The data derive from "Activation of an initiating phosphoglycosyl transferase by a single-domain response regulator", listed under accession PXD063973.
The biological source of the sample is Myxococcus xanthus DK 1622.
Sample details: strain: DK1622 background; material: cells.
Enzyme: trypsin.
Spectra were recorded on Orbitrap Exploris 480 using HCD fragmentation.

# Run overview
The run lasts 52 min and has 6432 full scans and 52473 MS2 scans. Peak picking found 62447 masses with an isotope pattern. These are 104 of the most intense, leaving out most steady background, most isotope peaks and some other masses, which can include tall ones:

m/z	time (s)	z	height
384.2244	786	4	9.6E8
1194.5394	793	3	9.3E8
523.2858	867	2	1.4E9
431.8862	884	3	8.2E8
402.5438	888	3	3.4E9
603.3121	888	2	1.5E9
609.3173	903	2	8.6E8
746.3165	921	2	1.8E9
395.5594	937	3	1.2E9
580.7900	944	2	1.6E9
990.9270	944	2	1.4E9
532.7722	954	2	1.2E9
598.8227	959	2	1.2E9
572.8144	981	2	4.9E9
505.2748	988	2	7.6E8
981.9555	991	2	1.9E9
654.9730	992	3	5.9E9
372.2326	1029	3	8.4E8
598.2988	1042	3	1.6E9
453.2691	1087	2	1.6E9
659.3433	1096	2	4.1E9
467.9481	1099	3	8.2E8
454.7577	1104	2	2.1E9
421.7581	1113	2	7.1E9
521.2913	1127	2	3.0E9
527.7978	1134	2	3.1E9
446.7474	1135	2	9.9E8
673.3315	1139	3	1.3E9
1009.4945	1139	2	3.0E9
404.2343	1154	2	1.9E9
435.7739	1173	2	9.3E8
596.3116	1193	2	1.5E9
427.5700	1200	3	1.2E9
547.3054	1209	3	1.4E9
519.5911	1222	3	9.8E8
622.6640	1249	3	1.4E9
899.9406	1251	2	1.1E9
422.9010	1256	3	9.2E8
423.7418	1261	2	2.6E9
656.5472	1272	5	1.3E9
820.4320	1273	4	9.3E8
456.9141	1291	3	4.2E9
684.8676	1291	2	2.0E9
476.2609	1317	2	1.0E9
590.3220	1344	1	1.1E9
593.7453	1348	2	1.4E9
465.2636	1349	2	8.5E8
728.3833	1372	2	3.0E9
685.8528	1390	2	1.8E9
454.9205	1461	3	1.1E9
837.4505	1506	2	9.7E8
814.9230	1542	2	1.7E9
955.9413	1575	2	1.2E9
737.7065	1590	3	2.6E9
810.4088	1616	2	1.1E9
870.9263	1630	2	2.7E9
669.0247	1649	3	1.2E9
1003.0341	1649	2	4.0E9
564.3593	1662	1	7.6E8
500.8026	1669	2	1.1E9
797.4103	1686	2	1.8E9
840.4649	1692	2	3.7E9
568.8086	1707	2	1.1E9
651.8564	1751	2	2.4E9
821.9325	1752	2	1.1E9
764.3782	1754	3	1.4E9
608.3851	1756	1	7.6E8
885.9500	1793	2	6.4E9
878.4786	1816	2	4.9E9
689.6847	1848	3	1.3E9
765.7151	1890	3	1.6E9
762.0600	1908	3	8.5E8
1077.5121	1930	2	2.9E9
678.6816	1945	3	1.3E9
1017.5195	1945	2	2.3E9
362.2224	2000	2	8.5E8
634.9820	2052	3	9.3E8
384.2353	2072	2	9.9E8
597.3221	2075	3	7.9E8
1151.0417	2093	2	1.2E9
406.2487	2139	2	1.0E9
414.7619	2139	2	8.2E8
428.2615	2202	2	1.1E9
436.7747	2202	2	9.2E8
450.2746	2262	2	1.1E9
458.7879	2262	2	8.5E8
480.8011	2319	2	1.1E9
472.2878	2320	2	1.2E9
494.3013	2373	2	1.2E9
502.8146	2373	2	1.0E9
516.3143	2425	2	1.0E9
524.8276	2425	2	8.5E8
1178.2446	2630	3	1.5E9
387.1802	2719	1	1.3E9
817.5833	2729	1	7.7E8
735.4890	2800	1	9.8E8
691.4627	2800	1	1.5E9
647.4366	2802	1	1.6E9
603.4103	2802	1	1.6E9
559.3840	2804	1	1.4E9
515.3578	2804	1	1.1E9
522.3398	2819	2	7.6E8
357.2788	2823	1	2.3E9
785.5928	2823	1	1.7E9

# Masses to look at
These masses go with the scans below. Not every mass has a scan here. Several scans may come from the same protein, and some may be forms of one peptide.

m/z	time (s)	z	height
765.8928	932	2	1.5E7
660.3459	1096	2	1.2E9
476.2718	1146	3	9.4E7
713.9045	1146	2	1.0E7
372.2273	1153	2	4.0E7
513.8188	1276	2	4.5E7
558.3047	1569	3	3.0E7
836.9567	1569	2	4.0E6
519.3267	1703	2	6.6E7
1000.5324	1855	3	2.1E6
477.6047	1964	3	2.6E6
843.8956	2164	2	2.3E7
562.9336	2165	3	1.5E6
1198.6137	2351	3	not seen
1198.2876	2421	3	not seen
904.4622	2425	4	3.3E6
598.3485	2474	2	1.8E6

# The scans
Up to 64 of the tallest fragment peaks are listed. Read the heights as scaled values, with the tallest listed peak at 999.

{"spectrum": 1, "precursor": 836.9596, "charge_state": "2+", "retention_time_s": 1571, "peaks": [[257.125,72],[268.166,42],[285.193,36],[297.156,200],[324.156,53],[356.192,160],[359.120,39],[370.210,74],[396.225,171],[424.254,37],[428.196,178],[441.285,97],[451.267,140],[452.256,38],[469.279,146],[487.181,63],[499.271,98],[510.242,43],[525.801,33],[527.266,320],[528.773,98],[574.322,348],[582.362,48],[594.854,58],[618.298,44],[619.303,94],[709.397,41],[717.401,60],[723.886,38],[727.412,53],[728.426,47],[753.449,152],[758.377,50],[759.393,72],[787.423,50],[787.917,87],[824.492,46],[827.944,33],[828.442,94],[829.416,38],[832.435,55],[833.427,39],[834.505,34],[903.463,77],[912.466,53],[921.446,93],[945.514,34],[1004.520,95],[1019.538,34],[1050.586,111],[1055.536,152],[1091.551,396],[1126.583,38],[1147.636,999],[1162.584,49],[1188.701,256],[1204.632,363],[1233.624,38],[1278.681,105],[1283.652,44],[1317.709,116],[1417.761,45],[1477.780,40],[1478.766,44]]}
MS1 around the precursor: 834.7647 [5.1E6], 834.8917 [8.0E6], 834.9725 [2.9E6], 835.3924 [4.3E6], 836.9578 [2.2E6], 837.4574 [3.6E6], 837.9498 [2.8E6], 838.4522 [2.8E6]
ID: VGAQIISTADEVWKR
Confidence in the match: fairly confident, 90%
Labelled peaks:
y9	1091.551
y10	1204.632
b4	356.192
b5	469.279
b5-H2O	451.267
y11	1317.709
a5	441.285
y8	1004.520
prec-NH3^2	828.442
y7	903.463
internal GAQI	370.210
internal GAQ	257.125
y5	717.401
y6	832.435
y14^2	787.423
b6	582.362
b5-NH3	452.256
prec-H2O^2	827.944
Likely also present: VPAQMPPEAPPELVAK (2+), giving b3 268.166, b4 396.225, b5 527.266, y7 753.449, y8 824.492, b9 921.446, y10 1050.586, y11 1147.636, y12 1278.681, y14 1477.780

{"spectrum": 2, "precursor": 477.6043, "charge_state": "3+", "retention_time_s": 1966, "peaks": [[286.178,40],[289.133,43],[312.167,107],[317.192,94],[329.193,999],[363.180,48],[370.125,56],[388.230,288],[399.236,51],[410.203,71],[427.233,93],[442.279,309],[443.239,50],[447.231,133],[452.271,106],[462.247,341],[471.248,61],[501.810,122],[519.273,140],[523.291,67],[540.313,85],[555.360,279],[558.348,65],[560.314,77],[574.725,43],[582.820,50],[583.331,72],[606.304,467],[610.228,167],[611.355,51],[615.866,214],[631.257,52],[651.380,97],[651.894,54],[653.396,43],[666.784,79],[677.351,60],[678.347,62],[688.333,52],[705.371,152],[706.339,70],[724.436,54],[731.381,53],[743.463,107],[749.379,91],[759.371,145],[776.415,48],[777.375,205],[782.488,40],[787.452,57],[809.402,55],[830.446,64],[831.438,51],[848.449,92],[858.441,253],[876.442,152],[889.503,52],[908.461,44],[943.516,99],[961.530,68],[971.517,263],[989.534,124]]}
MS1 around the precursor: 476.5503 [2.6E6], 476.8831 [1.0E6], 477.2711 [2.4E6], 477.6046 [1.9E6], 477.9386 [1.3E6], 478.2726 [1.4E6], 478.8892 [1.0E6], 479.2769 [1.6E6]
ID: unknown

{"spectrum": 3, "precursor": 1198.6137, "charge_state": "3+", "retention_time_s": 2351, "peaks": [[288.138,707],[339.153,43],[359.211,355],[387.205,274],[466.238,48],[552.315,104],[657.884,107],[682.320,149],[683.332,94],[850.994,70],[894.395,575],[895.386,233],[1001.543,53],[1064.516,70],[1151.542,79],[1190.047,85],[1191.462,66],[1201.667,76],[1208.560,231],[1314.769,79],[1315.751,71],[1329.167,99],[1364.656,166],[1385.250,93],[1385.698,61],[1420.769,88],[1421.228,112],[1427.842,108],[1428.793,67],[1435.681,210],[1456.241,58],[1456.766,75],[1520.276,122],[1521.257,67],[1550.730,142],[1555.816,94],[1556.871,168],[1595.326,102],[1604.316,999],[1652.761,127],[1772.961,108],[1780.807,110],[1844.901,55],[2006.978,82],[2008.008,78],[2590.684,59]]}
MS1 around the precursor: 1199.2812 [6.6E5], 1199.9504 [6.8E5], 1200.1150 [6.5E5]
ID: VGMVPAGAAALIAAGHTVLIETN(+0.98)AGVGSGIPDSEYQR
Confidence in the match: fairly confident, 90%
Labelled peaks:
y33^2	1604.316
b3	288.138
y7	894.395
a4	359.211
b4	387.205
y11	1208.560
y14	1435.681
y13	1364.656
y5	682.320
y15	1550.730
y31^2	1520.276
y17	1780.807
y33-H2O^2	1595.326
y32^2	1555.816
y19	2006.978
y10	1151.542
b32^2	1456.766
y9	1064.516
b19^2	850.994
y29^2	1456.241
y3	466.238

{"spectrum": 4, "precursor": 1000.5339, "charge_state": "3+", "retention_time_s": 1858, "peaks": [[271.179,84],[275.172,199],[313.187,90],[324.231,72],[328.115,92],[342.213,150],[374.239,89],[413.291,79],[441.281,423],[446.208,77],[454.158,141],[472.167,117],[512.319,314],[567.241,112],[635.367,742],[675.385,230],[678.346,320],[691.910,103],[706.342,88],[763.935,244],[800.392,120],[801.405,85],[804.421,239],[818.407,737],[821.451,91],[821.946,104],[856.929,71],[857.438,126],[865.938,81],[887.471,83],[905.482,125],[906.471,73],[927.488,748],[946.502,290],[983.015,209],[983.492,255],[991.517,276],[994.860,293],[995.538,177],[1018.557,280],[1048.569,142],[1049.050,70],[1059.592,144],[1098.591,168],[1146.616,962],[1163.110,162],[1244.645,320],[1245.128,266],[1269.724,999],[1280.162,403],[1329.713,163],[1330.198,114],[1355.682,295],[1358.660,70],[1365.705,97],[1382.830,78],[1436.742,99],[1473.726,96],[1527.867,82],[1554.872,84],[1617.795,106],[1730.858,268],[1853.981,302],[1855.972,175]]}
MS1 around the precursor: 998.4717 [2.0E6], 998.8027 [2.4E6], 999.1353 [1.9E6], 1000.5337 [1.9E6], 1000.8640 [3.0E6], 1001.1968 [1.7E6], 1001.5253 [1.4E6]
ID: KAAAVAYETLQPDDGSLPLLKPMSEVAGK
Confidence in the match: confident, 99%
Labelled peaks:
y12	1269.724
b11	1146.616
y18^2	927.488
y12^2	635.367
y8	818.407
b5	441.281
y24^2	1280.162
y23^2	1244.645
b6	512.319
y18	1853.981
prec-NH3^3	994.860
y9	946.502
b10	1018.557
y19^2	991.517
b17	1730.858
y15^2	763.935
b8	804.421
b7	675.385
y19-NH3^2	983.015
y3	275.172
y21^2	1098.591
y25^2	1329.713
y22^2	1163.110
b4	342.213
y10	1059.592
b17-H2O^2 13C	857.438
b9	905.482
y8-H2O	800.392
internal PDDGS	472.167
b16	1617.795
y16^2 13C	821.946
y13^2	691.910
b14	1473.726
internal PDD	328.115
y16^2	821.451
internal AAAV	313.187
y4	374.239
b3	271.179
b9-H2O	887.471
b17^2	865.938
a5	413.291
y13	1382.830
internal LPL	324.231
b17-H2O^2	856.929

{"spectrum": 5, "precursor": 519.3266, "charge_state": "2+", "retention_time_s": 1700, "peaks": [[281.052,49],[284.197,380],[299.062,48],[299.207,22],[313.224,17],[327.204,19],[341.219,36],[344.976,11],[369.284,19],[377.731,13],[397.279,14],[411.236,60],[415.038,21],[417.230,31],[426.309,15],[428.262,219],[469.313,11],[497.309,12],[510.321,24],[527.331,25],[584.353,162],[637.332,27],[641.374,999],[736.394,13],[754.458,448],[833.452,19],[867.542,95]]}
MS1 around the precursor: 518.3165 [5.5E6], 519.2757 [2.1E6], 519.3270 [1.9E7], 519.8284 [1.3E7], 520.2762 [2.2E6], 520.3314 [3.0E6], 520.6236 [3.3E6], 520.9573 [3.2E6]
ID: GILLGGVPGVR
Confidence in the match: confident, 99%
Labelled peaks:
y7	641.374
y8	754.458
b3	284.197
y4	428.262
y6	584.353
y9	867.542
y4-NH3	411.236
internal LLGG	341.219
y5	527.331
prec-H2O^2	510.321
a4	369.284
internal LGGV	327.204
b4	397.279
y8^2	377.731

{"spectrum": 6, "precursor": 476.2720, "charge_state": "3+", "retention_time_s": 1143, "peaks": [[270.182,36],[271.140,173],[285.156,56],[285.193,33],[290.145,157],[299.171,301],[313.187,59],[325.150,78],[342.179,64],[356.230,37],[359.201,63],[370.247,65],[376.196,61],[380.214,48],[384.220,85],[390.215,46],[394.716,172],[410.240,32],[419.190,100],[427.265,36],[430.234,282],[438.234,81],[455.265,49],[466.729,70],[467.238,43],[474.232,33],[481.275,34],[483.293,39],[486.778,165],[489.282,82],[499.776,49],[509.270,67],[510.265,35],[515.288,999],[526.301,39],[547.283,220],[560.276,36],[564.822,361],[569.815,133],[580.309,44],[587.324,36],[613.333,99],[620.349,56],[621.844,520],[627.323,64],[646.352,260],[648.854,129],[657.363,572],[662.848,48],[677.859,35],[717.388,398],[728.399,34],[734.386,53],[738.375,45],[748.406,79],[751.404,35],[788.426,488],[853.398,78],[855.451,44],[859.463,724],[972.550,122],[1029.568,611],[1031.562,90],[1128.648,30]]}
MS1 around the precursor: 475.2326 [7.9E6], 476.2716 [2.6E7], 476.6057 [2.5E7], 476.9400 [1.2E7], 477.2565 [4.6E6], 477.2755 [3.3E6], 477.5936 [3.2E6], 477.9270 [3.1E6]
ID: IANVGLAAAVKEDR
Confidence in the match: confident, 99%
Labelled peaks:
y10^2	515.288
y8	859.463
y10	1029.568
y13^2	657.363
y12^2	621.844
y7	788.426
y6	717.388
y11^2	564.822
b3	299.171
y8^2	430.234
y5	646.352
y4	547.283
internal NVG	271.140
y7^2	394.716
y9^2	486.778
y2	290.145
y13-NH3^2	648.854
y9	972.550
y3	419.190
y12-NH3^2	613.333
b5-NH3	438.234
internal AAVK	370.247
internal ANVG	342.179
y6^2	359.201
internal GLAA	313.187
internal ANV	285.156
b5	455.265
internal VGL	270.182
a5	427.265

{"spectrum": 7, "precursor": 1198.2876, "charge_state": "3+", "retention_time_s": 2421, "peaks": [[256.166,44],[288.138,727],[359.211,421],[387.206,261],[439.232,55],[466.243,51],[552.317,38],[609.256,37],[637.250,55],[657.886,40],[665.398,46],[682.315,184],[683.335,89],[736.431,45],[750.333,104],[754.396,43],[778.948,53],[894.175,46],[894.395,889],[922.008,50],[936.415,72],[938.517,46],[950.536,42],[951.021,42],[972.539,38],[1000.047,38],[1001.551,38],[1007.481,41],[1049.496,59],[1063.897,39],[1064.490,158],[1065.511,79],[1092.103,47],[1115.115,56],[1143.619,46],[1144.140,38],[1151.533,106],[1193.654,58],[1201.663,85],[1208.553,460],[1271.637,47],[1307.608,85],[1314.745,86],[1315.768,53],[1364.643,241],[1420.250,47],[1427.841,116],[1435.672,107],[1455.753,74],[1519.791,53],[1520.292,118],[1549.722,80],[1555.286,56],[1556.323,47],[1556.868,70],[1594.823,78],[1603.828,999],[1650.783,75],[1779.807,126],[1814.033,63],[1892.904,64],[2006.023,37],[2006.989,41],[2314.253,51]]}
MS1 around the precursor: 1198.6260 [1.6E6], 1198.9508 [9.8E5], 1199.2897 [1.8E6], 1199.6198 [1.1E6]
Relative to scan 3, this peptide measures about 0.98 Da lighter. Recurring here: that scan's b4, y3, y5, y7, y10, y11, y13 and y14. Shifted by that mass, divided by the ion's charge: that scan's y15 to 1549.722, y17 to 1779.807, y29^2 to 1455.753, y31^2 to 1519.791, y33^2 to 1603.828.
ID: VGMVPAGAAALIAAGHTVLIETNAGVGSGIPDSEYQR
Confidence in the match: confident, 99%
Labelled peaks:
y33^2	1603.828
y7	894.395
b3	288.138
y11	1208.553
a4	359.211
b4	387.206
y13	1364.643
y5	682.315
y9	1064.490
y17	1779.807
y31^2 13C	1520.292
y14	1435.672
y10	1151.533
y12	1307.608
y15	1549.722
y33-H2O^2	1594.823
y16	1650.783
y29^2	1455.753
y18	1892.904
b20	1814.033
b14	1193.654
b24^2	1115.115
y32^2	1555.286
internal PAGAAA	439.232
y31^2	1519.791
y3	466.243
y28^2	1420.250
y25^2	1271.637
b25^2	1143.619
b11	938.517
internal AAL	256.166
b9	754.396
y8	1007.481

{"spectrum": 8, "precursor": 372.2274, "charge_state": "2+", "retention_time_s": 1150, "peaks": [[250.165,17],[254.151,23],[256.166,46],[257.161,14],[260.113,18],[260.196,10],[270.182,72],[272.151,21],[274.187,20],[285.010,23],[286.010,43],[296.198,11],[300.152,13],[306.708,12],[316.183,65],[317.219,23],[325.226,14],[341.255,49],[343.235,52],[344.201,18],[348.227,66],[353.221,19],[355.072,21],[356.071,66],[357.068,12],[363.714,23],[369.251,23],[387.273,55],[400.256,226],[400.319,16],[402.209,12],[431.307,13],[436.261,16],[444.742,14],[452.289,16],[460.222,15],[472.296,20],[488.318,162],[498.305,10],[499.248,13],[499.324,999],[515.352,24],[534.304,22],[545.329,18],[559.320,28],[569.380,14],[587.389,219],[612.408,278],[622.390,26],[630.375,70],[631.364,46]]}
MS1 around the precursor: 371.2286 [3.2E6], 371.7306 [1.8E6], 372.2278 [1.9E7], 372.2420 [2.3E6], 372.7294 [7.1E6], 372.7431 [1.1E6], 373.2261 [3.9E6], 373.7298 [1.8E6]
ID: MIVGVPK
Confidence in the match: leaning, 80%
Labelled peaks:
y5	499.324
y6	612.408
y4	400.256
internal IVG	270.182
y3	343.235
internal VGV	256.166
internal IVGV	369.251
prec-NH3^2	363.714
internal GVP	254.151
internal VGVP	353.221
b3	344.201
y5^2	250.165
y3-H2O	325.226
y6^2	306.708

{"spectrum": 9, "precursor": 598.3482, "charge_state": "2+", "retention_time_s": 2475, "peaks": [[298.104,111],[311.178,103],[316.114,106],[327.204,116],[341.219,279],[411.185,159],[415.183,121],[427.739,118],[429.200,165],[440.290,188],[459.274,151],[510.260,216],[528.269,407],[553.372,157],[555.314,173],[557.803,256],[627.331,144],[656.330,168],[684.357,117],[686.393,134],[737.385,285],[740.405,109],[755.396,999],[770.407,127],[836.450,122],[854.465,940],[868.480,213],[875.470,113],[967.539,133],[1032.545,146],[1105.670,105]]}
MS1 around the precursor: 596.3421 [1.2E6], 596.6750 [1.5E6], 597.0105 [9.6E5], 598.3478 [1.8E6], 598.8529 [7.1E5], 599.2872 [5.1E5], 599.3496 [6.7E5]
ID: EADLVVGAVLIP
Confidence in the match: confident, 99%
Labelled peaks:
b8	755.396
b9	854.465
b5	528.269
b8-H2O	737.385
internal GAVL	341.219
b5-H2O	510.260
b4	429.200
b4-H2O	411.185
b6	627.331
b10	967.539
b9-H2O	836.450
b7	684.357
internal VVGA	327.204
b3-H2O	298.104
b3	316.114

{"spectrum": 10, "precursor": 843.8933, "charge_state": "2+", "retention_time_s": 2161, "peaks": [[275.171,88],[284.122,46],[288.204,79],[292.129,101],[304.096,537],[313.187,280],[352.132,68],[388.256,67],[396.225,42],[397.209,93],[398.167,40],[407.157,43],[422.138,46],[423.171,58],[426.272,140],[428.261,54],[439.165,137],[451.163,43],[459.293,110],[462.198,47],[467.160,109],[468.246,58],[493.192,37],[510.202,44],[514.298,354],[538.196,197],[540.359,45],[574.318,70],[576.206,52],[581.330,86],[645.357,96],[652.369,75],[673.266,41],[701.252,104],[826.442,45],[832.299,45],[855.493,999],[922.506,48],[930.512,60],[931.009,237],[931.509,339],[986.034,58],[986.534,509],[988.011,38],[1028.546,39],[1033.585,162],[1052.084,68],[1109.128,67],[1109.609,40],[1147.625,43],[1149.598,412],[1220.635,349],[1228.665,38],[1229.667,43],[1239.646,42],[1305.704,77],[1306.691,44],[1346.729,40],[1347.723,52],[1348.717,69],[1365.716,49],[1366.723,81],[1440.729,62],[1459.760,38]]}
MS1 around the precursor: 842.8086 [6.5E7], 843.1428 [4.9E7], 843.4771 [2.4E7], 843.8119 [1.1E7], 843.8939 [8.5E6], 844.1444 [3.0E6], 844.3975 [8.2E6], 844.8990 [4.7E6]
ID: DMGYAYMPIADALAGK
Confidence in the match: confident, 99%
Labelled peaks:
y9	855.493
b3	304.096
y10	986.534
y11	1149.598
y12	1220.635
internal ALAG	313.187
b5	538.196
a4	439.165
y5	459.293
b4	467.160
internal GYA	292.129
y7	645.357
internal PIAD	397.209
y3	275.171
internal PIADAL	581.330
y6	574.318
internal MGY	352.132
y4	388.256
y14	1440.729
internal PIADA	468.246
internal MGYA	423.171
b7	832.299
a5	510.202

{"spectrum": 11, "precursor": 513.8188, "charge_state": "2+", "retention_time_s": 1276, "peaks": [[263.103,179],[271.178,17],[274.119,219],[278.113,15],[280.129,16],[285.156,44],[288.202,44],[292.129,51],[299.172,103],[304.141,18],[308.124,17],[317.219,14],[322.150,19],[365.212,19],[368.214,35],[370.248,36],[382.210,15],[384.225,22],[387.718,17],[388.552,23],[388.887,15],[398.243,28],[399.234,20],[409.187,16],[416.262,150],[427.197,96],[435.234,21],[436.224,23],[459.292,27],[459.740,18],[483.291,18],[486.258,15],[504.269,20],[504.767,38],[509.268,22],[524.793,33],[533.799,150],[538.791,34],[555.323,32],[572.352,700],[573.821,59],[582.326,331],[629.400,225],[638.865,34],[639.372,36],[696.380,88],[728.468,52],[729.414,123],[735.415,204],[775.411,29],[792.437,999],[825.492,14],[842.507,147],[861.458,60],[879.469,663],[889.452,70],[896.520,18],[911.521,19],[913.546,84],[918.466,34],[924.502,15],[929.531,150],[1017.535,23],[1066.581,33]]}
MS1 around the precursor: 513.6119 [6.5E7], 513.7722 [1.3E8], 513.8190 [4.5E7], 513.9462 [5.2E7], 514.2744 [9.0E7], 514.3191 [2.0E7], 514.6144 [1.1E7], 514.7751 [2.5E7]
Relative to scan 6, this peptide measures about 400.17 Da lighter. Shared peaks include scan 6's b3. Shifted by that mass: that scan's y6 to 317.219 (y3 here), y8 to 459.292 (y5 here), y10 to 629.400 (y7 here).
ID: IANVGLAAAVK
Confidence in the match: fairly confident, 90%
Labelled peaks:
y7	629.400
y9	842.507
b3	299.172
y10	913.546
y8	728.468
y4-H2O	370.248
b4	398.243
y5	459.292
y10-NH3	896.520
a3	271.178
y9-NH3	825.492
y3	317.219
Likely also present: FSGYGVQLR (2+), giving y2 288.202, b3 292.129, y3 416.262, y5 572.352, y6 735.415, y7 792.437, y8 879.469

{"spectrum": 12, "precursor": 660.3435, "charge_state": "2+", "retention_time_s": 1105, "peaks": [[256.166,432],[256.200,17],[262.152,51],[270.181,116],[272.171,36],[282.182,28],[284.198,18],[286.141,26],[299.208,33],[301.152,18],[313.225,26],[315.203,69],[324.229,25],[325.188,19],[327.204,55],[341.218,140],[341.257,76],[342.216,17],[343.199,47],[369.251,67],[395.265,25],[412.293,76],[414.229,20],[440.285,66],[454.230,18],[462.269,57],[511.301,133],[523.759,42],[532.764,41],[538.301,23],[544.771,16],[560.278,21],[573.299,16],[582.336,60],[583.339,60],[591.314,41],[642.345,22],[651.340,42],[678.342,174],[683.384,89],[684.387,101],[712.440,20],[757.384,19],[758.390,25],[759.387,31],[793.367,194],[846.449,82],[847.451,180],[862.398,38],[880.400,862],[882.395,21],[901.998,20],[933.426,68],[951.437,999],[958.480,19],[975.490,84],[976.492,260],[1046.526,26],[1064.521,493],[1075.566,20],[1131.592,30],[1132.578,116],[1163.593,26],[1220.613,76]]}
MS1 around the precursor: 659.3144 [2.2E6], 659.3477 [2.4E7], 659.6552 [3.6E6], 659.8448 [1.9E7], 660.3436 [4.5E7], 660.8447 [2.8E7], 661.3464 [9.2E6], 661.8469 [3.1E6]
ID: VGVLASDSESISR
Confidence in the match: confident, 99%
Labelled peaks:
y9	951.437
y8	880.400
y10	1064.521
b3	256.166
y7	793.367
y6	678.342
internal GVLA	341.218
internal GVL	270.181
a5	412.293
y12	1220.613
a4	341.257
y9-H2O	933.426
b4	369.251
b5	440.285
y4	462.269
y2	262.152
prec-H2O^2	651.340
y10-H2O^2	523.759
y5	591.314
y10^2	532.764
y8-H2O	862.398
y11	1163.593
b7	642.345
internal VLA	284.198
y5-H2O	573.299

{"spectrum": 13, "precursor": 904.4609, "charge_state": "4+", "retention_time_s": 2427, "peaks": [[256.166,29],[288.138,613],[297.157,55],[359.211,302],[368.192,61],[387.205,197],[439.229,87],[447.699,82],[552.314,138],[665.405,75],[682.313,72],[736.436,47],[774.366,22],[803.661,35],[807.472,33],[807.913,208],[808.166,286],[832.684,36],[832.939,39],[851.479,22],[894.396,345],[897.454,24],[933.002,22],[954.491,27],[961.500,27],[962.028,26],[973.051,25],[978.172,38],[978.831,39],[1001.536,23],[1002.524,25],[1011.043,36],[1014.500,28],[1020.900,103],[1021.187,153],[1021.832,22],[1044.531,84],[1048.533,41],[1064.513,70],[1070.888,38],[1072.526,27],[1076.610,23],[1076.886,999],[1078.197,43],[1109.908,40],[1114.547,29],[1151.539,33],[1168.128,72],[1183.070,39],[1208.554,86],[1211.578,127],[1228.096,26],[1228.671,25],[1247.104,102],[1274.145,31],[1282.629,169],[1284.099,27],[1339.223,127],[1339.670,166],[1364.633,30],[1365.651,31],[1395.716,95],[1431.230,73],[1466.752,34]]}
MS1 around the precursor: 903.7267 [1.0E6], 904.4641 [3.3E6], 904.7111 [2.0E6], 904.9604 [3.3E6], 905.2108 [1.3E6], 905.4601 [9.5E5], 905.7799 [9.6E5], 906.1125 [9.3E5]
Compared with scan 7, the neutral mass is about 21.97 Da heavier. Shared peaks include that scan's b3, b4, y5, y7, y9, y10, y11 and y13. Shifted by that mass, divided by the ion's charge: scan 7's y25^2 to 1282.629, y28^2 to 1431.230, y29^2 to 1466.752.
ID: VGMVPAGAAALIAAGHTVLIETNAGVGSGIPDSEYQR with a sodium ion in place of a proton (+21.982 Da) (unlocalised)
Confidence in the match: fairly confident, 90%
Labelled peaks:
y33^3	1076.886
b3	288.138
y7	894.396
a4	359.211
b4	387.205
y25^2	1282.629
y23^2	1211.578
y24^2	1247.104
y27^2	1395.716
internal PAGAAA	439.229
y11	1208.554
y32^3	1044.531
y7^2	447.699
y28^2	1431.230
y5	682.313
y9	1064.513
internal PAGAA	368.192
internal PAGA	297.157
y34^3	1109.908
y34^4 13C	832.939
y22^2	1183.070
y29^3	978.172
y34^4	832.684
y29^2	1466.752
y10	1151.539
y13	1364.633
y21^2	1114.547
internal AAL	256.166
y19^2	1014.500
y28^3	954.491

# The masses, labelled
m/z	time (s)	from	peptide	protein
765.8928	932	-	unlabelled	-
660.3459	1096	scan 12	VGVLASDSESISR	ald
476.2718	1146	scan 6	IANVGLAAAVKEDR	ald
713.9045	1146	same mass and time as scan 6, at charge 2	IANVGLAAAVKEDR	ald
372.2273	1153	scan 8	MIVGVPK (uncertain)	ald, if the peptide is right
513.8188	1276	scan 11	IANVGLAAAVK	ald
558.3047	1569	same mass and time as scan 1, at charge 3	VGAQIISTADEVWKR	ald
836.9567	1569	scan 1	VGAQIISTADEVWKR	ald
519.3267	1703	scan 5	GILLGGVPGVR	ald
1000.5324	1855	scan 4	KAAAVAYETLQPDDGSLPLLKPMSEVAGK	ald
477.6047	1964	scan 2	unlabelled	-
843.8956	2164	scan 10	DMGYAYMPIADALAGK	ald
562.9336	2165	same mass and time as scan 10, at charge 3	DMGYAYMPIADALAGK	ald
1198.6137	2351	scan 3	VGMVPAGAAALIAAGHTVLIETN(+0.98)AGVGSGIPDSEYQR	ald
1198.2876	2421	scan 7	VGMVPAGAAALIAAGHTVLIETNAGVGSGIPDSEYQR	ald
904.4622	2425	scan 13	VGMVPAGAAALIAAGHTVLIETNAGVGSGIPDSEYQR plus a sodium ion in place of a proton (+21.982 Da), site not determined	ald
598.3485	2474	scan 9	EADLVVGAVLIP	ald

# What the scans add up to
- Scans 1, 3, 4, 5, 6, 7, 9, 10, 11, 12 and 13: 9 peptides of Alanine dehydrogenase (ald, Q1D4V2). These scans cover residues 16-67, 112-140, 158-168, 216-228, 232-243, 325-338 and 359-374 of its 374 residues. Scan 8 may belong here too.